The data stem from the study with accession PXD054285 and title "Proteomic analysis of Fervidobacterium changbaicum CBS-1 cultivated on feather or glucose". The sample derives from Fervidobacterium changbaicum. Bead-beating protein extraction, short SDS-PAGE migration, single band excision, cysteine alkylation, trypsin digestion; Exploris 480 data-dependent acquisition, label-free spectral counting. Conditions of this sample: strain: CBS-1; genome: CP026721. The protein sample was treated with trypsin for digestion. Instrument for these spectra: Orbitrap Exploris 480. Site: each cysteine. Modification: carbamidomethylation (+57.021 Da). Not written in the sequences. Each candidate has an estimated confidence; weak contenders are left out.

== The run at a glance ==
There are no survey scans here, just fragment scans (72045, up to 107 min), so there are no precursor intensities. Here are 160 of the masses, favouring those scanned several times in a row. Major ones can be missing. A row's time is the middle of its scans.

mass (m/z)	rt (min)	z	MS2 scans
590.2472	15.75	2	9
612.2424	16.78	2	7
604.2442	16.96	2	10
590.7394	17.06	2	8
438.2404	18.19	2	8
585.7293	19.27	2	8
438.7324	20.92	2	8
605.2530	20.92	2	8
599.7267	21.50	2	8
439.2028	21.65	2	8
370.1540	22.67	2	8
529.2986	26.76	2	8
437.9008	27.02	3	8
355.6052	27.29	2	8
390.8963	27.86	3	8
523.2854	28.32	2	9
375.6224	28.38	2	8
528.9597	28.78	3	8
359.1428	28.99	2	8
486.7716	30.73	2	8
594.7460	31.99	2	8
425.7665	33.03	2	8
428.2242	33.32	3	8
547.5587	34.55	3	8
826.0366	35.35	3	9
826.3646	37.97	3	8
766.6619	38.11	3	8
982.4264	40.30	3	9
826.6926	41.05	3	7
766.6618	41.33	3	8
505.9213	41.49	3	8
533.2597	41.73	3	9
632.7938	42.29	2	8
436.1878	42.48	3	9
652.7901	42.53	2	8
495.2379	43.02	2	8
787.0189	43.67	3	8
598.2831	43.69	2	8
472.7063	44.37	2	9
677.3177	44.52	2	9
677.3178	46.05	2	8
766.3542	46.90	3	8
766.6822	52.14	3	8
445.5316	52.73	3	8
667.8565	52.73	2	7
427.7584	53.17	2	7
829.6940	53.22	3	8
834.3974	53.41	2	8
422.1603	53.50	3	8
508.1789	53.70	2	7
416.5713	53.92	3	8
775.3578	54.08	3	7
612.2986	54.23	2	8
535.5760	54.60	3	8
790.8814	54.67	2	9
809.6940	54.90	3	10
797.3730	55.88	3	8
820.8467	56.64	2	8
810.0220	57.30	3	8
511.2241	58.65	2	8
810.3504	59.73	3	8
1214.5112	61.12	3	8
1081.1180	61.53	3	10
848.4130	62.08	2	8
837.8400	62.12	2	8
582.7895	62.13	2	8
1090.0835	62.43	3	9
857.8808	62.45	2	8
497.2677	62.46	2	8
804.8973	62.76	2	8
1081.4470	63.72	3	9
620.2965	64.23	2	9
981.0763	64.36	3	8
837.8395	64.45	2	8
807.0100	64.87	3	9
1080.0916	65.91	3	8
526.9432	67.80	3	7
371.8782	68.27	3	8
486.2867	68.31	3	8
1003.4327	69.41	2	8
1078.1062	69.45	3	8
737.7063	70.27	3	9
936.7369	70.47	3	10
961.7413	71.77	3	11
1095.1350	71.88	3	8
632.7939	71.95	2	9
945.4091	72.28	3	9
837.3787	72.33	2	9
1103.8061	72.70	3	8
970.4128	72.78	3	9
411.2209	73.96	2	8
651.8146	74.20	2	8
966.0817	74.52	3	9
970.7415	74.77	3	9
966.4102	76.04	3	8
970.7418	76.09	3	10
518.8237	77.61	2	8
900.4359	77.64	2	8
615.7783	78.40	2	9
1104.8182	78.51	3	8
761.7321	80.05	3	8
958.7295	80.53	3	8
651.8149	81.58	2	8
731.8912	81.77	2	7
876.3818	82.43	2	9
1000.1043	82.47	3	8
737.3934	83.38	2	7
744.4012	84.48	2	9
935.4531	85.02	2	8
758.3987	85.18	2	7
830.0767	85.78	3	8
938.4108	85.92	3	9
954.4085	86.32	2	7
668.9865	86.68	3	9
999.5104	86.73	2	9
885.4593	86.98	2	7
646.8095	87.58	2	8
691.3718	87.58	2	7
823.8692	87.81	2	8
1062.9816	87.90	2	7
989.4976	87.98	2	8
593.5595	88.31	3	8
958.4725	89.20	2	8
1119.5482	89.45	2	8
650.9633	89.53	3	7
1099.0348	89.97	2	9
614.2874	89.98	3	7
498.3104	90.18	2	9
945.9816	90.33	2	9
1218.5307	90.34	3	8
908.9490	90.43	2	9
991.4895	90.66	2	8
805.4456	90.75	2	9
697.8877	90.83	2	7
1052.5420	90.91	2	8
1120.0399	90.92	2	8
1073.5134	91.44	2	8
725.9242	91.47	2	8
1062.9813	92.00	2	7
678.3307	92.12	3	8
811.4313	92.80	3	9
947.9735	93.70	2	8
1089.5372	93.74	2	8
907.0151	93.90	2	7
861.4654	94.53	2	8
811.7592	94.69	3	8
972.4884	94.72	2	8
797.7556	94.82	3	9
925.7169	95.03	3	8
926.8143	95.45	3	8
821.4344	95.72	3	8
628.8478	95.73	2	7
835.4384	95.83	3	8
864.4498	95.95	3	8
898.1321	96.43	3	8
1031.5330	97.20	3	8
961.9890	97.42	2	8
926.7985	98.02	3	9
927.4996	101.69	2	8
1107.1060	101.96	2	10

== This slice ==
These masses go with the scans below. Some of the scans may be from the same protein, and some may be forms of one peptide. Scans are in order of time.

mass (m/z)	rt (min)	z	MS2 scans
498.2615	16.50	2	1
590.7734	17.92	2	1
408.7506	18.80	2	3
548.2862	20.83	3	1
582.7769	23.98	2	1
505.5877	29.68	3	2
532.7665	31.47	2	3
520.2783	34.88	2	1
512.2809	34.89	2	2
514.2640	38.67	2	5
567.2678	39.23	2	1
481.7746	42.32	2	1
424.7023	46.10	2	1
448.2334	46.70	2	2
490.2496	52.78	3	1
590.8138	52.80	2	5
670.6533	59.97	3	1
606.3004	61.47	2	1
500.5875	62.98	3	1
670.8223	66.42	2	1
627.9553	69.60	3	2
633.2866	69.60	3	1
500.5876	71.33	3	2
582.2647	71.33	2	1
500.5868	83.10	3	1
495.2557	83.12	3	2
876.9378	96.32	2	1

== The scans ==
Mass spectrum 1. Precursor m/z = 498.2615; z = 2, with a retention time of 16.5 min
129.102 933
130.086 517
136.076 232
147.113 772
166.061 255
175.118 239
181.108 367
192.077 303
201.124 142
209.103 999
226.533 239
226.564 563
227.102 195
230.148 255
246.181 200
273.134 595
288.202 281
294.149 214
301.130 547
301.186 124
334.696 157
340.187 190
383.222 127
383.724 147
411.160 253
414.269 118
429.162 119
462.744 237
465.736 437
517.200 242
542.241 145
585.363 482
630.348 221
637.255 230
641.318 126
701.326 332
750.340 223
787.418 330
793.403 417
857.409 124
Top hit: AHSDPELVK 99%
Marked peaks: 147.11 -> y(1) +K, 246.18 -> y(2) +V, 585.36 -> y(5) +PEL, 787.42 -> y(7) +SD, 462.74 -> y(8)^2+ +H, 209.10 -> b(2) +AH, 411.16 -> b(4) +SD, 637.26 -> b(6) +PE, 750.34 -> b(7) +L, 129.10 -> y(1)-18, 130.09 -> y(1)-17, 181.11 -> a(2), 340.19 -> internal-PEL, 429.16 -> internal-SDPE

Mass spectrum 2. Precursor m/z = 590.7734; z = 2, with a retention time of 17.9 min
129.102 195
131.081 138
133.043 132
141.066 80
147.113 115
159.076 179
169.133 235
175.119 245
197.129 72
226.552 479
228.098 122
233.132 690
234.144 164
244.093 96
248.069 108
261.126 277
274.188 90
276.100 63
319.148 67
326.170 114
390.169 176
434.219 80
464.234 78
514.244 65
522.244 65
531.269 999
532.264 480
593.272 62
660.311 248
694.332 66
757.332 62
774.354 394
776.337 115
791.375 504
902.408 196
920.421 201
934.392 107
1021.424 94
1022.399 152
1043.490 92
Top hit: M(ox)IEPTETESK 99%
Marked peaks: 147.11 -> y(1) +K, 234.14 -> y(2) +S, 464.23 -> y(4) +TE, 593.27 -> y(5) +E, 694.33 -> y(6) +T, 791.38 -> y(7) +P, 920.42 -> y(8) +E, 261.13 -> b(2) +M(ox)I, 390.17 -> b(3) +E, 129.10 -> y(1)-18, 774.35 -> y(7)-17, 902.41 -> y(8)-18, 197.13 -> b(2)-64, 326.17 -> b(3)-64, 233.13 -> a(2)

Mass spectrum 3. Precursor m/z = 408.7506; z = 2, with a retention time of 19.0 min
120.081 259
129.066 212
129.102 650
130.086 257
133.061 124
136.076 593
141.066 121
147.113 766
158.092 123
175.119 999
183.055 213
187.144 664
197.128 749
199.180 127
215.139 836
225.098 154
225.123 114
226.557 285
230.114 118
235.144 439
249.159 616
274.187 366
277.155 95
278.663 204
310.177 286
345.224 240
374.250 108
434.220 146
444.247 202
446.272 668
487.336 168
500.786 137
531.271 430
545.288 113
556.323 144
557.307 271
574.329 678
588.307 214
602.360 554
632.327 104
Top hit: TLDIAKR 90%
Marked peaks: 175.12 -> y(1) +R, 374.25 -> y(3) +AK, 487.34 -> y(4) +I, 602.36 -> y(5) +D, 215.14 -> b(2) +TL, 158.09 -> y(1)-17, 197.13 -> b(2)-18, 187.14 -> a(2)

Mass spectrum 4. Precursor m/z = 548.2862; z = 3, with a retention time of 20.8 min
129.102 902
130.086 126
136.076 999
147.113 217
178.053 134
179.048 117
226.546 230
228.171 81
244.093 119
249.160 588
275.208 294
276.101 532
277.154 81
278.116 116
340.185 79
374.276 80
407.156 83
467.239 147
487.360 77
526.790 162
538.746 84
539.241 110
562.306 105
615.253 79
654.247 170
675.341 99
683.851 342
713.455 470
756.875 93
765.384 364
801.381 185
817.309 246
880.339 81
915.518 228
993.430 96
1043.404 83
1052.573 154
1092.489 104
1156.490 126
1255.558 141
Top hit: IYNEAHSDPELVKK 99%
Marked peaks: 147.11 -> y(1) +K, 275.21 -> y(2) +K, 374.28 -> y(3) +V, 487.36 -> y(4) +L, 713.46 -> y(6) +PE, 915.52 -> y(8) +SD, 1052.57 -> y(9) +H, 526.79 -> y(9)^2+, 562.31 -> y(10)^2+ +A, 683.85 -> y(12)^2+ +NE, 765.38 -> y(13)^2+ +Y, 277.15 -> b(2) +IY, 1156.49 -> b(10), 129.10 -> y(1)-18, 130.09 -> y(1)-17, 675.34 -> y(12)-17^2+, 756.88 -> y(13)-17^2+, 249.16 -> a(2), 228.17 -> internal-VK, 244.09 -> internal-NE, 278.12 -> internal-YN, 340.19 -> internal-PEL, 407.16 -> internal-YNE, 136.08 -> immonium Y

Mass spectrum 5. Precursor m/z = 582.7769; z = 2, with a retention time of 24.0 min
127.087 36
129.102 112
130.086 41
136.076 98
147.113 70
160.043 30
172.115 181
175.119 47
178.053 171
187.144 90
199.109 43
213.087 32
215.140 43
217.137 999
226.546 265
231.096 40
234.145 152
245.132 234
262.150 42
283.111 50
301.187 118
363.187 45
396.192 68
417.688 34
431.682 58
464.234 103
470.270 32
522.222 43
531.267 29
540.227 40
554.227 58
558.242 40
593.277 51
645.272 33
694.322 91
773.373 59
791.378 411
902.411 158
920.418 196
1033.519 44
Compared with scan 2, this peptide measures about 15.99 Da lighter. Shared peaks include scan 2's y(1), y(2), y(4), y(5), y(6), y(7) and y(8). Shifted by that mass: that scan's b(2) to 245.13.
Top hit: MIEPTETESK 99%
Marked peaks: 147.11 -> y(1) +K, 234.15 -> y(2) +S, 363.19 -> y(3) +E, 464.23 -> y(4) +T, 593.28 -> y(5) +E, 694.32 -> y(6) +T, 791.38 -> y(7) +P, 396.19 -> y(7)^2+, 920.42 -> y(8) +E, 245.13 -> b(2) +MI, 129.10 -> y(1)-18, 130.09 -> y(1)-17, 773.37 -> y(7)-18, 902.41 -> y(8)-18, 217.14 -> a(2), 199.11 -> internal-PT, 213.09 -> internal-TE-18, 231.10 -> internal-TE, 558.24 -> internal-PTETE, 645.27 -> internal-PTETES

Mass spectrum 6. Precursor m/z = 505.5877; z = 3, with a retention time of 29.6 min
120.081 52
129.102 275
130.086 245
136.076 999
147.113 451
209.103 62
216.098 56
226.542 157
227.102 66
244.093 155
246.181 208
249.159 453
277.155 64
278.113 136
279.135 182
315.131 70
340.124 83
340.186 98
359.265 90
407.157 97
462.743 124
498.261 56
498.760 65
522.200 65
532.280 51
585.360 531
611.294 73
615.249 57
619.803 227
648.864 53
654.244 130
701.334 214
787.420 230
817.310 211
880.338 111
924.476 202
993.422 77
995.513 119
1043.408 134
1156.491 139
Compared with scan 4, the neutral mass is about 128.10 Da lighter. The peaks in common include that scan's b(2), b(10) and y(1). Shifted by that mass: scan 4's y(3) to 246.18 (y(2) here), y(4) to 359.27 (y(3) here), y(6) to 585.36 (y(5) here), y(8) to 787.42 (y(7) here), y(9) to 924.48 (y(8) here).
Top hit: IYNEAHSDPELVK 99%
Marked peaks: 147.11 -> y(1) +K, 246.18 -> y(2) +V, 359.27 -> y(3) +L, 585.36 -> y(5) +PE, 787.42 -> y(7) +SD, 924.48 -> y(8) +H, 462.74 -> y(8)^2+, 995.51 -> y(9) +A, 498.26 -> y(9)^2+, 619.80 -> y(11)^2+ +NE, 701.33 -> y(12)^2+ +Y, 277.16 -> b(2) +IY, 1156.49 -> b(10), 129.10 -> y(1)-18, 130.09 -> y(1)-17, 611.29 -> y(11)-17^2+, 249.16 -> a(2), 209.10 -> internal-AH, 216.10 -> internal-NE-28, 227.10 -> internal-PE, 244.09 -> internal-NE, 278.11 -> internal-YN, 315.13 -> internal-NEA, 340.12 -> internal-HSD, 340.19 -> internal-PEL, 407.16 -> internal-YNE, 136.08 -> immonium Y, 498.76 -> y(9)^2+ iso1

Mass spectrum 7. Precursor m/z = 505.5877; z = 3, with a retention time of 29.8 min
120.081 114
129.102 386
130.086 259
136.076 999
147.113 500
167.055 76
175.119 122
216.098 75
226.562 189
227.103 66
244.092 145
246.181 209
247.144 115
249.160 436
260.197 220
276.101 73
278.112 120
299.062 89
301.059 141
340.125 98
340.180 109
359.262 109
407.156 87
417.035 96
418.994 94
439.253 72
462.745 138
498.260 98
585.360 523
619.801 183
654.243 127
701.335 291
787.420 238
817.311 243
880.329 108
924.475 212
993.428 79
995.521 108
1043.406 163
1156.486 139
The same precursor as scan 6 and at about the same time. Recurring here: scan 6's y(5), y(7), y(8), y(8)^2+, y(9), y(9)^2+, y(11)^2+ and y(12)^2+.
Top hit: IYNEAHSDPELVK 99%
Marked peaks: 147.11 -> y(1) +K, 246.18 -> y(2) +V, 359.26 -> y(3) +L, 585.36 -> y(5) +PE, 787.42 -> y(7) +SD, 924.48 -> y(8) +H, 462.75 -> y(8)^2+, 995.52 -> y(9) +A, 498.26 -> y(9)^2+, 619.80 -> y(11)^2+ +NE, 701.34 -> y(12)^2+ +Y, 1156.49 -> b(10), 129.10 -> y(1)-18, 130.09 -> y(1)-17, 249.16 -> a(2), 216.10 -> internal-NE-28, 227.10 -> internal-PE, 244.09 -> internal-NE, 278.11 -> internal-YN, 340.13 -> internal-HSD, 407.16 -> internal-YNE, 439.25 -> internal-PELV, 136.08 -> immonium Y

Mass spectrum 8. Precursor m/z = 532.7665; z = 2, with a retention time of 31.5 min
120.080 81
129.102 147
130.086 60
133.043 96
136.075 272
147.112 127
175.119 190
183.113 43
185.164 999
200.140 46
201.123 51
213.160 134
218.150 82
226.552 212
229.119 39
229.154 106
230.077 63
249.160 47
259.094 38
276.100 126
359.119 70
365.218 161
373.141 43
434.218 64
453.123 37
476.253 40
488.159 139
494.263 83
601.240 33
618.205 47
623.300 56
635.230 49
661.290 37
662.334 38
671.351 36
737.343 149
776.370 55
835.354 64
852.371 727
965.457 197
Top hit: VIDNEEFAK 99%
Marked peaks: 147.11 -> y(1) +K, 218.15 -> y(2) +A, 365.22 -> y(3) +F, 494.26 -> y(4) +E, 623.30 -> y(5) +E, 737.34 -> y(6) +N, 852.37 -> y(7) +D, 965.46 -> y(8) +I, 213.16 -> b(2) +VI, 129.10 -> y(1)-18, 130.09 -> y(1)-17, 200.14 -> y(2)-18, 201.12 -> y(2)-17, 476.25 -> y(4)-18, 835.35 -> y(7)-17, 185.16 -> a(2), 229.12 -> internal-ID, 230.08 -> internal-DN, 259.09 -> internal-EE, 359.12 -> internal-DNE, 488.16 -> internal-DNEE, 120.08 -> immonium F

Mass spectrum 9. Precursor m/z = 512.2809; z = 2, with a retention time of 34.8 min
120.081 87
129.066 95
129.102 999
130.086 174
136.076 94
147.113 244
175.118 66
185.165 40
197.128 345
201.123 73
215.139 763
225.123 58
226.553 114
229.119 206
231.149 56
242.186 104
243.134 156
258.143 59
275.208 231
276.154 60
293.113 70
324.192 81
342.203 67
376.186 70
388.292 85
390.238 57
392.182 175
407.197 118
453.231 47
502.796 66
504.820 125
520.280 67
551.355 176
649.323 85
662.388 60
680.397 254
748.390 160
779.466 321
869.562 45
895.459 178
Top hit: KFVEIMEK 99%
Marked peaks: 147.11 -> y(1) +K, 276.15 -> y(2) +E, 407.20 -> y(3) +M, 520.28 -> y(4) +I, 649.32 -> y(5) +E, 748.39 -> y(6) +V, 895.46 -> y(7) +F, 129.10 -> y(1)-18, 130.09 -> y(1)-17, 258.14 -> y(2)-18, 120.08 -> immonium F

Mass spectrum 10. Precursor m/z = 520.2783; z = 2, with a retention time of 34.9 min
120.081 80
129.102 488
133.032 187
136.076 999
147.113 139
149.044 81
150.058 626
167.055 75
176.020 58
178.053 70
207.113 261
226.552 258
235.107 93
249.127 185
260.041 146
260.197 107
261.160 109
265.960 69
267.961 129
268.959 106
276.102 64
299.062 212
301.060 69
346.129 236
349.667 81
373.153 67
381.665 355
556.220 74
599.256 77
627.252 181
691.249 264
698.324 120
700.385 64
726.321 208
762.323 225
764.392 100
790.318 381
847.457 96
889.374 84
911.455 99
Top hit: KFVEIM(ox)EK 65%
Marked peaks: 147.11 -> y(1) +K, 911.46 -> y(7), 764.39 -> b(6), 129.10 -> y(1)-18, 700.39 -> y(6)-64, 847.46 -> y(7)-64, 120.08 -> immonium F

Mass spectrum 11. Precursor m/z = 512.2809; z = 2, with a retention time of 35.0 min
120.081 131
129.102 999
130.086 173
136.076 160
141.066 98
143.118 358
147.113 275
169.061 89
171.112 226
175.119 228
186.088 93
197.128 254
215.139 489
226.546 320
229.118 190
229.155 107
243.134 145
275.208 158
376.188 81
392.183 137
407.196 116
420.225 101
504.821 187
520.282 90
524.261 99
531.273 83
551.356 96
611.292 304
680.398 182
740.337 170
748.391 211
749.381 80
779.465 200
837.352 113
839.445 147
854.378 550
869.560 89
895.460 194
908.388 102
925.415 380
The same precursor as scan 9 and at about the same time. Shared peaks include scan 9's y(1), y(3), y(4), y(6) and y(7).
Top hit: KFVEIMEK 90%
Marked peaks: 147.11 -> y(1) +K, 407.20 -> y(3) +ME, 520.28 -> y(4) +I, 748.39 -> y(6) +VE, 895.46 -> y(7) +F, 129.10 -> y(1)-18, 130.09 -> y(1)-17, 120.08 -> immonium F

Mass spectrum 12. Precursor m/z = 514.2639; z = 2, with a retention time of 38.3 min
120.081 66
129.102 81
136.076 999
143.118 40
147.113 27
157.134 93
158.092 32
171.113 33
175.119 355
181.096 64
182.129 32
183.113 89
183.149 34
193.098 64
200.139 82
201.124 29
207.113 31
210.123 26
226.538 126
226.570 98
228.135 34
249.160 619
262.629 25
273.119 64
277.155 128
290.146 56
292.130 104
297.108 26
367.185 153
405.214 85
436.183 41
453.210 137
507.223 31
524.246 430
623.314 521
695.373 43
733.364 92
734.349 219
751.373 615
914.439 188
Top hit: LYQVAYDR 99%
Marked peaks: 175.12 -> y(1) +R, 290.15 -> y(2) +D, 453.21 -> y(3) +Y, 524.25 -> y(4) +A, 262.63 -> y(4)^2+, 623.31 -> y(5) +V, 751.37 -> y(6) +Q, 914.44 -> y(7) +Y, 277.16 -> b(2) +LY, 405.21 -> b(3) +Q, 158.09 -> y(1)-17, 273.12 -> y(2)-17, 436.18 -> y(3)-17, 507.22 -> y(4)-17, 733.36 -> y(6)-18, 734.35 -> y(6)-17, 367.19 -> y(6)-18^2+, 249.16 -> a(2), 143.12 -> internal-VA-28, 171.11 -> internal-VA, 200.14 -> internal-QV-28, 228.14 -> internal-QV, 292.13 -> internal-YQ, 136.08 -> immonium Y

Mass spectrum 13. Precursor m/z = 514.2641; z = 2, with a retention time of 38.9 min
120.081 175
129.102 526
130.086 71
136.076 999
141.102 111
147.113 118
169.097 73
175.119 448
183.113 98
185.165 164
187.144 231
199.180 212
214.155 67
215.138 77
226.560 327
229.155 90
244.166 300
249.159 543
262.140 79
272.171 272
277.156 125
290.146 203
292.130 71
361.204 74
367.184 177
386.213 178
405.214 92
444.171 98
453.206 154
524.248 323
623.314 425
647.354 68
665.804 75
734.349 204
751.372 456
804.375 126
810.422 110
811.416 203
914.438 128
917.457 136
The same precursor as scan 12. Recurring here: scan 12's b(3), y(1), y(2), y(3), y(4), y(5), y(6) and y(7).
Top hit: LYQVAYDR 99%
Marked peaks: 175.12 -> y(1) +R, 290.15 -> y(2) +D, 453.21 -> y(3) +Y, 524.25 -> y(4) +A, 623.31 -> y(5) +V, 751.37 -> y(6) +Q, 914.44 -> y(7) +Y, 277.16 -> b(2) +LY, 405.21 -> b(3) +Q, 734.35 -> y(6)-17, 367.18 -> y(6)-18^2+, 249.16 -> a(2), 292.13 -> internal-YQ, 136.08 -> immonium Y

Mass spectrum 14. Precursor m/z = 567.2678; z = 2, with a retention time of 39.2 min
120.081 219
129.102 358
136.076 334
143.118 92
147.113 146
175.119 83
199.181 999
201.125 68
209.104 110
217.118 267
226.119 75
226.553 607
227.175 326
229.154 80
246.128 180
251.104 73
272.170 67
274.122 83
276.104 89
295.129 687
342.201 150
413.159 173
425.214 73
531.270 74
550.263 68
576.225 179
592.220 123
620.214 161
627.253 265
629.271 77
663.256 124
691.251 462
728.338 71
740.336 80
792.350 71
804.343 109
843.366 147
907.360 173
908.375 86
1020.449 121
Top hit: ILDYGM(ox)HAPT 99%
Marked peaks: 217.12 -> y(2) +PT, 425.21 -> y(4) +HA, 629.27 -> y(6) +GM(ox), 907.36 -> y(8) +DY, 1020.45 -> y(9) +L, 227.18 -> b(2) +IL, 342.20 -> b(3) +D, 728.34 -> y(7)-64, 843.37 -> y(8)-64, 199.18 -> a(2), 413.16 -> internal-GM(ox)HA, 136.08 -> immonium Y

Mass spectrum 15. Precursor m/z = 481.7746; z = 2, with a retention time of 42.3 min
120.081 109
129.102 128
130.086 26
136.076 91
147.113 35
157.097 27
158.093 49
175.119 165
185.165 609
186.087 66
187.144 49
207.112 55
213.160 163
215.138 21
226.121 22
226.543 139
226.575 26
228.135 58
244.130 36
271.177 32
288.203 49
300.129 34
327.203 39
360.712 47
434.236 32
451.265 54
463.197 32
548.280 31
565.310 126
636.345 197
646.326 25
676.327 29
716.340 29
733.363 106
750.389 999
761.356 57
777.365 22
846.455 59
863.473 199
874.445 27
Top hit: VLNANYLR 99%
Marked peaks: 175.12 -> y(1) +R, 288.20 -> y(2) +L, 451.27 -> y(3) +Y, 565.31 -> y(4) +N, 636.35 -> y(5) +A, 750.39 -> y(6) +N, 863.47 -> y(7) +L, 213.16 -> b(2) +VL, 327.20 -> b(3) +N, 158.09 -> y(1)-17, 271.18 -> y(2)-17, 434.24 -> y(3)-17, 548.28 -> y(4)-17, 733.36 -> y(6)-17, 185.17 -> a(2), 186.09 -> internal-NA, 228.14 -> internal-LN, 300.13 -> internal-NAN, 463.20 -> internal-NANY, 136.08 -> immonium Y

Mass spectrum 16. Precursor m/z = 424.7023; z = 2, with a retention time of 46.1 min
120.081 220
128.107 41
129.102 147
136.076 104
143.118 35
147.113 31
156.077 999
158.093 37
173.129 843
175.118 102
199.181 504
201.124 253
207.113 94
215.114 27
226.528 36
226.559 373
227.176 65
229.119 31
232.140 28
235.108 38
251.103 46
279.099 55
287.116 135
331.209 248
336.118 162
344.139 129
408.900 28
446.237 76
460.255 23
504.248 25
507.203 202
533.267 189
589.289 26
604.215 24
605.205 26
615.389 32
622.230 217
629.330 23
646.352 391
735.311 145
Against scan 14, the neutral mass is about 285.13 Da lighter. Shared peaks include scan 14's b(2). Shifted by that mass: scan 14's y(6) to 344.14 (y(3) here), y(8) to 622.23 (y(5) here), y(9) to 735.31 (y(6) here).
Top hit: ILDYGMH 99%
Marked peaks: 156.08 -> y(1) +H, 287.12 -> y(2) +M, 344.14 -> y(3) +G, 507.20 -> y(4) +Y, 622.23 -> y(5) +D, 735.31 -> y(6) +L, 227.18 -> b(2) +IL, 604.22 -> y(5)-18, 199.18 -> a(2), 201.12 -> internal-LD-28, 229.12 -> internal-LD, 251.10 -> internal-DY-28, 279.10 -> internal-DY, 336.12 -> internal-DYG, 136.08 -> immonium Y

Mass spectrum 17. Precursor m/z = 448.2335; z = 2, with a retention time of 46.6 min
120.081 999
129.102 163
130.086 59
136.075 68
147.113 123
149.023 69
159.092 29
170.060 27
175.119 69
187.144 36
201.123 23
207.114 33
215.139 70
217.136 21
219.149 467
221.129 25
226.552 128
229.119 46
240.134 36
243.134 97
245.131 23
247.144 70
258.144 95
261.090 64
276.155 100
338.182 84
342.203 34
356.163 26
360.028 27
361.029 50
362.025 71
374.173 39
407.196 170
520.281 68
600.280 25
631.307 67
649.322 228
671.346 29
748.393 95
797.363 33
Against scan 9, the neutral mass is about 128.09 Da lighter. The peaks in common include that scan's y(1), y(2), y(3), y(4), y(5) and y(6).
Top hit: FVEIMEK 99%
Marked peaks: 147.11 -> y(1) +K, 276.16 -> y(2) +E, 407.20 -> y(3) +M, 520.28 -> y(4) +I, 649.32 -> y(5) +E, 748.39 -> y(6) +V, 247.14 -> b(2) +FV, 129.10 -> y(1)-18, 130.09 -> y(1)-17, 258.14 -> y(2)-18, 631.31 -> y(5)-18, 219.15 -> a(2), 201.12 -> internal-VE-28, 215.14 -> internal-EI-28, 217.14 -> internal-IM-28, 229.12 -> internal-VE, 243.13 -> internal-EI, 245.13 -> internal-IM, 261.09 -> internal-ME, 342.20 -> internal-VEI, 356.16 -> internal-EIM-18, 374.17 -> internal-EIM, 120.08 -> immonium F

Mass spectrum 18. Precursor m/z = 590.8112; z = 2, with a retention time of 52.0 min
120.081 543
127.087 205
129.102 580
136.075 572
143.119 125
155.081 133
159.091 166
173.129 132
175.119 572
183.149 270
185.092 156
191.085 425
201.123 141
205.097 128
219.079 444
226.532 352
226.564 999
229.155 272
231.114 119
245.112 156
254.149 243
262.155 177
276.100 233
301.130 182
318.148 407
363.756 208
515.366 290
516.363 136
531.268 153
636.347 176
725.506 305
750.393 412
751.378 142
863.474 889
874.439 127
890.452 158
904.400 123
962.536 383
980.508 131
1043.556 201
Against scan 15, this peptide measures about 218.07 Da heavier. The peaks in common include that scan's y(1), y(5), y(6) and y(7).
Top hit: M(ox)AVLNANYLR 99%
Marked peaks: 175.12 -> y(1) +R, 636.35 -> y(5), 750.39 -> y(6) +N, 863.47 -> y(7) +L, 962.54 -> y(8) +V, 219.08 -> b(2) +M(ox)A, 318.15 -> b(3) +V, 155.08 -> b(2)-64, 254.15 -> b(3)-64, 191.09 -> a(2), 136.08 -> immonium Y

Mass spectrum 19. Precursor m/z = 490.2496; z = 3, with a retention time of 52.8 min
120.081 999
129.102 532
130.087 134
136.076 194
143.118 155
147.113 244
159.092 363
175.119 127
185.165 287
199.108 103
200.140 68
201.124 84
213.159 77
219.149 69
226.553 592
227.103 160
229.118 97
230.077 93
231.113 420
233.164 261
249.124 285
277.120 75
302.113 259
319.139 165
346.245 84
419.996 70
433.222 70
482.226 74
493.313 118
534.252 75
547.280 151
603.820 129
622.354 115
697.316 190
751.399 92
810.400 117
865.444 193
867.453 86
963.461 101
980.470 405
Top hit: EFVIDNEEFAKK 99%
Marked peaks: 147.11 -> y(1) +K, 346.25 -> y(3) +AK, 493.31 -> y(4) +F, 622.35 -> y(5) +E, 751.40 -> y(6) +E, 865.44 -> y(7) +N, 433.22 -> y(7)^2+, 980.47 -> y(8) +D, 547.28 -> y(9)^2+ +I, 277.12 -> b(2) +EF, 129.10 -> y(1)-18, 130.09 -> y(1)-17, 482.23 -> y(8)-17^2+, 249.12 -> a(2), 120.08 -> immonium F

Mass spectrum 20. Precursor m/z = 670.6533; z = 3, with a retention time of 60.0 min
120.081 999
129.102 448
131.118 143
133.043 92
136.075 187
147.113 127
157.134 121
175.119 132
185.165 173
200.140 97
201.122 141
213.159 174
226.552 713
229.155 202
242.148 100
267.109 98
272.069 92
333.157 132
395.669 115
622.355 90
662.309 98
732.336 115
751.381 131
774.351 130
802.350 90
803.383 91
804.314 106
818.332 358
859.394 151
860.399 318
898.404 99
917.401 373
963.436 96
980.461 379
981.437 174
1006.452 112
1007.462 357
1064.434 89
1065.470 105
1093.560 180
Compared with scan 19, this peptide measures about 541.21 Da heavier. Recurring here: that scan's y(1), y(5) and y(8). Moved by the same mass: scan 19's b(2) to 818.33 (b(6) here).
Top hit: ICMHEFVIDNEEFAKK 90%
Marked peaks: 147.11 -> y(1) +K, 622.36 -> y(5), 980.46 -> y(8) +DNE, 1093.56 -> y(9) +I, 818.33 -> b(6), 917.40 -> b(7) +V, 129.10 -> y(1)-18, 963.44 -> y(8)-17, 860.40 -> y(14)-17^2+, 120.08 -> immonium F, 133.04 -> immonium C(cam)

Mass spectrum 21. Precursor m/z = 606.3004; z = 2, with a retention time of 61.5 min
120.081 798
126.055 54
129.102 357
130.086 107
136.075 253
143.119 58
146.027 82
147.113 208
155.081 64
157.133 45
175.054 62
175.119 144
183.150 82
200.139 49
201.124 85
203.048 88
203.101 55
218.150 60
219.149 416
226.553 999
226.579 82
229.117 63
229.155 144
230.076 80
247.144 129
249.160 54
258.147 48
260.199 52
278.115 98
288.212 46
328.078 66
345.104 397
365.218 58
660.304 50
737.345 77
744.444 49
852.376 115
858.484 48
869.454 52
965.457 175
Relative to scan 8, the neutral mass is about 147.07 Da heavier. Recurring here: scan 8's y(1), y(2), y(3), y(6), y(7) and y(8).
Top hit: FVIDNEEFAK 99%
Marked peaks: 147.11 -> y(1) +K, 218.15 -> y(2) +A, 365.22 -> y(3) +F, 737.35 -> y(6) +NEE, 852.38 -> y(7) +D, 965.46 -> y(8) +I, 247.14 -> b(2) +FV, 129.10 -> y(1)-18, 130.09 -> y(1)-17, 200.14 -> y(2)-18, 201.12 -> y(2)-17, 219.15 -> a(2), 120.08 -> immonium F

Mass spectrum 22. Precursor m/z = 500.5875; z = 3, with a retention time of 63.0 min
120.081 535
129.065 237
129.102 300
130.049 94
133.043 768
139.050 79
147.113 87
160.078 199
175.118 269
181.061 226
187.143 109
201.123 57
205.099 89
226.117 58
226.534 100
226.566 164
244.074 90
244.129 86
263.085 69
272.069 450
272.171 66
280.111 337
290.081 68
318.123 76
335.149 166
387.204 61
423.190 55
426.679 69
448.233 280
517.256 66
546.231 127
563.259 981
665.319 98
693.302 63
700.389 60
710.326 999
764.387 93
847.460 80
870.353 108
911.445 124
Top hit: MTLDKFVEIM(ox)EK 90%
Marked peaks: 147.11 -> y(1) +K, 423.19 -> y(3) +M(ox)E, 665.32 -> y(5) +EI, 764.39 -> y(6) +V, 911.45 -> y(7) +F, 129.10 -> y(1)-18, 700.39 -> y(6)-64, 847.46 -> y(7)-64, 205.10 -> a(2), 120.08 -> immonium F

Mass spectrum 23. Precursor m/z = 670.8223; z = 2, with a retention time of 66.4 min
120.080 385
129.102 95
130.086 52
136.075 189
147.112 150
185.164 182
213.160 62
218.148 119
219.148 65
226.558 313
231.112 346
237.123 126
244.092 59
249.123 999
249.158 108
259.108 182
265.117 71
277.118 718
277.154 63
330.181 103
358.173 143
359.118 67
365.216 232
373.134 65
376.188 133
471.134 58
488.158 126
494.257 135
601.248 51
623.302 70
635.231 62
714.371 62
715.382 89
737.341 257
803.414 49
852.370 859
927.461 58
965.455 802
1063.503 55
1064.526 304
Relative to scan 19, this peptide measures about 128.10 Da lighter. The peaks in common include that scan's b(2) and y(1). Shifted by that mass: scan 19's y(3) to 218.15 (y(2) here), y(4) to 365.22 (y(3) here), y(5) to 494.26 (y(4) here), y(6) to 623.30 (y(5) here), y(7) to 737.34 (y(6) here).
Top hit: EFVIDNEEFAK 99%
Marked peaks: 147.11 -> y(1) +K, 218.15 -> y(2) +A, 365.22 -> y(3) +F, 494.26 -> y(4) +E, 623.30 -> y(5) +E, 737.34 -> y(6) +N, 852.37 -> y(7) +D, 965.46 -> y(8) +I, 1064.53 -> y(9) +V, 277.12 -> b(2) +EF, 376.19 -> b(3) +V, 129.10 -> y(1)-18, 130.09 -> y(1)-17, 259.11 -> b(2)-18, 358.17 -> b(3)-18, 249.12 -> a(2), 185.16 -> internal-VI-28, 213.16 -> internal-VI, 244.09 -> internal-NE, 359.12 -> internal-DNE, 373.13 -> internal-NEE, 488.16 -> internal-DNEE, 120.08 -> immonium F

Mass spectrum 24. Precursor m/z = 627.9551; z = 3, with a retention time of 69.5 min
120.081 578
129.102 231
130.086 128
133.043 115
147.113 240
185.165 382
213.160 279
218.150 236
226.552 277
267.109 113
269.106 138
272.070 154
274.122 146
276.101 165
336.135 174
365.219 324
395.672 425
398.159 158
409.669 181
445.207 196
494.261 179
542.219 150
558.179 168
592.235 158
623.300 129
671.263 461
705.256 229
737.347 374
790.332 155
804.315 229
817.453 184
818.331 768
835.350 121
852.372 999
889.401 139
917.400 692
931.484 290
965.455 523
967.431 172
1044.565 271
Relative to scan 20, the neutral mass is about 128.09 Da lighter. Shared peaks include that scan's b(6), b(7) and y(1). Moved by the same mass: that scan's y(5) to 494.26 (y(4) here), y(8) to 852.37 (y(7) here), y(9) to 965.46 (y(8) here).
Top hit: ICMHEFVIDNEEFAK 99%
Marked peaks: 147.11 -> y(1) +K, 218.15 -> y(2) +A, 365.22 -> y(3) +F, 494.26 -> y(4) +E, 623.30 -> y(5) +E, 737.35 -> y(6) +N, 852.37 -> y(7) +D, 965.46 -> y(8) +I, 274.12 -> b(2) +IC, 542.22 -> b(4) +MH, 671.26 -> b(5) +E, 336.14 -> b(5)^2+, 818.33 -> b(6) +F, 409.67 -> b(6)^2+, 917.40 -> b(7) +V, 129.10 -> y(1)-18, 130.09 -> y(1)-17, 835.35 -> y(7)-17, 790.33 -> a(6), 889.40 -> a(7), 185.17 -> internal-VI-28, 213.16 -> internal-VI, 267.11 -> internal-HE, 269.11 -> internal-MH, 558.18 -> internal-CMHE, 120.08 -> immonium F, 133.04 -> immonium C(cam)

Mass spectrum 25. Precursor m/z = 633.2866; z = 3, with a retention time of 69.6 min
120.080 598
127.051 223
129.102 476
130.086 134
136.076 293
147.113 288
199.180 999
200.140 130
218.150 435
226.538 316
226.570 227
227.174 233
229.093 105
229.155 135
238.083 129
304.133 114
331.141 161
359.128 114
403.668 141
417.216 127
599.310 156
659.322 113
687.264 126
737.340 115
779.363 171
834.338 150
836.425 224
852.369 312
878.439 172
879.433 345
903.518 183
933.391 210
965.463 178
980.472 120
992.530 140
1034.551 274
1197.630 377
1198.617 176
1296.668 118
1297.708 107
Relative to scan 24, the neutral mass is about 15.99 Da heavier. Shared peaks include scan 24's y(1), y(2), y(6), y(7) and y(8). Moved by the same mass: scan 24's b(5) to 687.26, b(6) to 834.34, b(7) to 933.39.
Top hit: ICM(ox)HEFVIDNEEFAK 99%
Marked peaks: 147.11 -> y(1) +K, 218.15 -> y(2) +A, 737.34 -> y(6), 852.37 -> y(7) +D, 965.46 -> y(8) +I, 687.26 -> b(5), 834.34 -> b(6) +F, 933.39 -> b(7) +V, 129.10 -> y(1)-18, 130.09 -> y(1)-17, 200.14 -> y(2)-18, 120.08 -> immonium F

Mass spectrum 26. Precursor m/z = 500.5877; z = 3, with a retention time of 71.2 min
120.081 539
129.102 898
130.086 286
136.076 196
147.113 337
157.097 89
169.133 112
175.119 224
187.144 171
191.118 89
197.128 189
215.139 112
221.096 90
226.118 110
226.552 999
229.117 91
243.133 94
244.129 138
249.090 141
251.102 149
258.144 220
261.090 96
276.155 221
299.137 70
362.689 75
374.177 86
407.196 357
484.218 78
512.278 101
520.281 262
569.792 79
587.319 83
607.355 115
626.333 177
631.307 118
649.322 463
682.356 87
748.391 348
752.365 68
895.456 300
Relative to scan 9, this peptide measures about 476.19 Da heavier. Shared peaks include scan 9's y(1), y(2), y(3), y(4), y(5), y(6) and y(7).
Top hit: M(ox)TLDKFVEIMEK 99%
Marked peaks: 147.11 -> y(1) +K, 276.16 -> y(2) +E, 407.20 -> y(3) +M, 520.28 -> y(4) +I, 649.32 -> y(5) +E, 748.39 -> y(6) +V, 895.46 -> y(7) +F, 512.28 -> y(8)^2+ +K, 569.79 -> y(9)^2+ +D, 626.33 -> y(10)^2+ +L, 249.09 -> b(2) +M(ox)T, 752.37 -> b(6), 129.10 -> y(1)-18, 130.09 -> y(1)-17, 258.14 -> y(2)-18, 631.31 -> y(5)-18, 221.10 -> a(2), 187.14 -> internal-TL-28, 197.13 -> internal-TL-18, 215.14 -> internal-TL, 229.12 -> internal-LD, 243.13 -> internal-EI, 244.13 -> internal-DK, 261.09 -> internal-ME, 374.18 -> internal-EIM, 120.08 -> immonium F

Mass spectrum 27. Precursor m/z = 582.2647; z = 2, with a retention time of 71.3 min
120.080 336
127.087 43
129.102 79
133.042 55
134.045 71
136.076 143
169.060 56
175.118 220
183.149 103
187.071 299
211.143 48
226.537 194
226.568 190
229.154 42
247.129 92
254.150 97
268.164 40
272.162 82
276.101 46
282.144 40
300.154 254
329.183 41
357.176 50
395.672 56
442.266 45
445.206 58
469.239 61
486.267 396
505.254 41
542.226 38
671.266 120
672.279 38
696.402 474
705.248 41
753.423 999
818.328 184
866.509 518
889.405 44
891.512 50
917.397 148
Relative to scan 24, this peptide measures about 718.33 Da lighter. The peaks in common include scan 24's b(4), b(5), b(6) and b(7). Moved by the same mass: scan 24's y(7) to 134.05 (y(1) here), y(8) to 247.13 (y(2) here).
Top hit: ICMHEFVID 80%
Marked peaks: 134.05 -> y(1) +D, 247.13 -> y(2) +I, 542.23 -> b(4), 671.27 -> b(5) +E, 818.33 -> b(6) +F, 917.40 -> b(7) +V, 889.41 -> a(7), 120.08 -> immonium F, 133.04 -> immonium C(cam)

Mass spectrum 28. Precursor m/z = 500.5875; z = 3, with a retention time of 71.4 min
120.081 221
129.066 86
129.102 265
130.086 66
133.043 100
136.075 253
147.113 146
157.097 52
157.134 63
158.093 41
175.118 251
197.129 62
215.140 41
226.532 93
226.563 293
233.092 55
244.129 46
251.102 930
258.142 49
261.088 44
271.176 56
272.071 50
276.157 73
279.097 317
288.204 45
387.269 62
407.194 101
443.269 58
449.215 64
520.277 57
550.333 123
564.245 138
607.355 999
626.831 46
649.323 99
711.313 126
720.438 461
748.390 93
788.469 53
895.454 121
Same precursor as scan 26 and at about the same time. Shared peaks include that scan's y(1), y(2), y(3), y(4), y(5), y(6) and y(7).
Top hit: M(ox)TLDKFVEIMEK 99%
Marked peaks: 147.11 -> y(1) +K, 276.16 -> y(2) +E, 407.19 -> y(3) +M, 520.28 -> y(4) +I, 649.32 -> y(5) +E, 748.39 -> y(6) +V, 895.45 -> y(7) +F, 129.10 -> y(1)-18, 130.09 -> y(1)-17, 258.14 -> y(2)-18, 120.08 -> immonium F

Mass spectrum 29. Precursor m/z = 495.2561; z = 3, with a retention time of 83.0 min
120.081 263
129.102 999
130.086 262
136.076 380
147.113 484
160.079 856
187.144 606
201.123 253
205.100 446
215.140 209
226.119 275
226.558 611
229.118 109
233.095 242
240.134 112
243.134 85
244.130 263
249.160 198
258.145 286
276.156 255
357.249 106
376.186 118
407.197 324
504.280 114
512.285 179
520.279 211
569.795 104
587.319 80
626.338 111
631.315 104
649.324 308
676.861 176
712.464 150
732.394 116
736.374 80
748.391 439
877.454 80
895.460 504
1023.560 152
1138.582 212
Compared with scan 22, the neutral mass is about 15.99 Da lighter. Shared peaks include scan 22's y(1). Shifted by that mass: that scan's y(3) to 407.20, y(5) to 649.32, y(6) to 748.39, y(7) to 895.46.
Top hit: MTLDKFVEIMEK 99%
Marked peaks: 147.11 -> y(1) +K, 276.16 -> y(2) +E, 407.20 -> y(3) +M, 520.28 -> y(4) +I, 649.32 -> y(5) +E, 748.39 -> y(6) +V, 895.46 -> y(7) +F, 1023.56 -> y(8) +K, 512.29 -> y(8)^2+, 1138.58 -> y(9) +D, 569.80 -> y(9)^2+, 626.34 -> y(10)^2+ +L, 676.86 -> y(11)^2+ +T, 233.10 -> b(2) +MT, 736.37 -> b(6), 129.10 -> y(1)-18, 130.09 -> y(1)-17, 258.15 -> y(2)-18, 631.32 -> y(5)-18, 877.45 -> y(7)-18, 205.10 -> a(2), 187.14 -> internal-TL-28, 201.12 -> internal-LD-28, 215.14 -> internal-TL, 229.12 -> internal-LD, 243.13 -> internal-EI, 244.13 -> internal-DK, 376.19 -> internal-FVE, 504.28 -> internal-LDKF, 120.08 -> immonium F

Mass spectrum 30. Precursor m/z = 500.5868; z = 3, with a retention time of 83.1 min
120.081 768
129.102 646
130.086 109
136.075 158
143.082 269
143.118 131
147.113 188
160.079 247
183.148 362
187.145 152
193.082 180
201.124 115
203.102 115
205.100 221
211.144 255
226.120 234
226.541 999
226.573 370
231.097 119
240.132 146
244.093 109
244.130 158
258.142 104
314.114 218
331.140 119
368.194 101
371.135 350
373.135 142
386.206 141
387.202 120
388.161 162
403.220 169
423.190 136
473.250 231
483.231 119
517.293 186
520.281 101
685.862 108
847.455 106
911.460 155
The same precursor as scan 22, but 20 min later. The peaks in common include scan 22's y(1), y(3) and y(7).
Top hit: MTLDKFVEIM(ox)EK 90%
Marked peaks: 147.11 -> y(1) +K, 423.19 -> y(3) +M(ox)E, 911.46 -> y(7), 520.28 -> y(8)^2+ +K, 129.10 -> y(1)-18, 130.09 -> y(1)-17, 258.14 -> y(2)-18, 847.46 -> y(7)-64, 205.10 -> a(2), 120.08 -> immonium F

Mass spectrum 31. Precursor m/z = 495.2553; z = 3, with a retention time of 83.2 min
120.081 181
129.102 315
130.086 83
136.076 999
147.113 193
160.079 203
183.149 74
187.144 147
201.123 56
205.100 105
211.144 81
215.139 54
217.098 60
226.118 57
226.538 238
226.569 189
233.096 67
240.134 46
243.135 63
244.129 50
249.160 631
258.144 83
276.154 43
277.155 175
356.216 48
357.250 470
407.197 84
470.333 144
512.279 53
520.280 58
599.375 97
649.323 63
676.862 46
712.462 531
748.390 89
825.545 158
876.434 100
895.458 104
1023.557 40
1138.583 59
The same precursor as scan 29 and at about the same time. The peaks in common include scan 29's y(4), y(5), y(6), y(7), y(8), y(8)^2+, y(9) and y(11)^2+.
Top hit: MTLDKFVEIMEK 99%
Marked peaks: 147.11 -> y(1) +K, 276.15 -> y(2) +E, 407.20 -> y(3) +M, 520.28 -> y(4) +I, 649.32 -> y(5) +E, 748.39 -> y(6) +V, 895.46 -> y(7) +F, 1023.56 -> y(8) +K, 512.28 -> y(8)^2+, 1138.58 -> y(9) +D, 676.86 -> y(11)^2+ +TL, 233.10 -> b(2) +MT, 129.10 -> y(1)-18, 130.09 -> y(1)-17, 258.14 -> y(2)-18, 205.10 -> a(2), 120.08 -> immonium F

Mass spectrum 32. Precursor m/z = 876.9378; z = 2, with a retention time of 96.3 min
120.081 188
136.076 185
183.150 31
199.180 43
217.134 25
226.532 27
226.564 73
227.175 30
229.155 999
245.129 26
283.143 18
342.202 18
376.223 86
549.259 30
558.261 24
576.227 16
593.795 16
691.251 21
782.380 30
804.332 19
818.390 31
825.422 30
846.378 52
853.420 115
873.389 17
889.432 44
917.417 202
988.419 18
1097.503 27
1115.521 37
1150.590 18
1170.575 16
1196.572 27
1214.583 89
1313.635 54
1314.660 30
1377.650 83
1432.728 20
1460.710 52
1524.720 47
Top hit: ILDYGM(ox)HAPTVYFPL 99%
Marked peaks: 229.16 -> y(2) +PL, 376.22 -> y(3) +F, 227.18 -> b(2) +IL, 342.20 -> b(3) +D, 846.38 -> b(7), 917.42 -> b(8) +A, 1115.52 -> b(10) +PT, 558.26 -> b(10)^2+, 1214.58 -> b(11) +V, 1377.65 -> b(12) +Y, 1524.72 -> b(13) +F, 782.38 -> b(7)-64, 853.42 -> b(8)-64, 1097.50 -> b(10)-18, 549.26 -> b(10)-18^2+, 1150.59 -> b(11)-64, 1196.57 -> b(11)-18, 1460.71 -> b(13)-64, 199.18 -> a(2), 818.39 -> a(7), 217.13 -> internal-FP-28, 245.13 -> internal-FP, 120.08 -> immonium F, 136.08 -> immonium Y

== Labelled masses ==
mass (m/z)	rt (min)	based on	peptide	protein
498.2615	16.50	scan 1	AHSDPELVK	gcvPB
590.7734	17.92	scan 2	M(ox)IEPTETESK	gcvPB
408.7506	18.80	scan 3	TLDIAKR	gcvPB
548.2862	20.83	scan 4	IYNEAHSDPELVKK	gcvPB
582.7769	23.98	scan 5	MIEPTETESK	gcvPB
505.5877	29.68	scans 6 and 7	IYNEAHSDPELVK	gcvPB
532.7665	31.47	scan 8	VIDNEEFAK	gcvPB
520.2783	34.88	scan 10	KFVEIM(ox)EK (uncertain)	gcvPB, if the peptide is right
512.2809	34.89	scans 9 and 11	KFVEIMEK	gcvPB
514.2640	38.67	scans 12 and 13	LYQVAYDR	gcvPB
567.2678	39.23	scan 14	ILDYGM(ox)HAPT	gcvPB
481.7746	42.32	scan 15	VLNANYLR	gcvPB
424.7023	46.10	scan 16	ILDYGMH	gcvPB
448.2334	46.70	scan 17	FVEIMEK	gcvPB
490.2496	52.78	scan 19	EFVIDNEEFAKK	gcvPB
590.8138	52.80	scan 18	M(ox)AVLNANYLR	gcvPB
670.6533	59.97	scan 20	ICMHEFVIDNEEFAKK	gcvPB
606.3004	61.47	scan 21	FVIDNEEFAK	gcvPB
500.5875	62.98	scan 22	MTLDKFVEIM(ox)EK	gcvPB
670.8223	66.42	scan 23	EFVIDNEEFAK	gcvPB
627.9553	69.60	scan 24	ICMHEFVIDNEEFAK	gcvPB
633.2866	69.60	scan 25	ICM(ox)HEFVIDNEEFAK	gcvPB
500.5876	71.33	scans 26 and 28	M(ox)TLDKFVEIMEK	gcvPB
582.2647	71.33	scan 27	ICMHEFVID (uncertain)	gcvPB, if the peptide is right
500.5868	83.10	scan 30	MTLDKFVEIM(ox)EK	gcvPB
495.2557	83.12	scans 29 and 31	MTLDKFVEIMEK	gcvPB
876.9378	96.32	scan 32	ILDYGM(ox)HAPTVYFPL	gcvPB

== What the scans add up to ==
- Scans 1, 2, 3, 4, 5, 6, 7, 8, 9, 11, 12, 13, 14, 15, 16, 17, 18, 19, 20, 21, 22, 23, 24, 25, 26, 28, 29, 30, 31 and 32: 20 peptides of Probable glycine dehydrogenase (decarboxylating) subunit 2 (gcvPB, A0ABX5QRC0). These scans cover residues 346-355, 361-384, 389-410 and 417-452 of its 477 residues. Scans 10 and 27 may belong here too.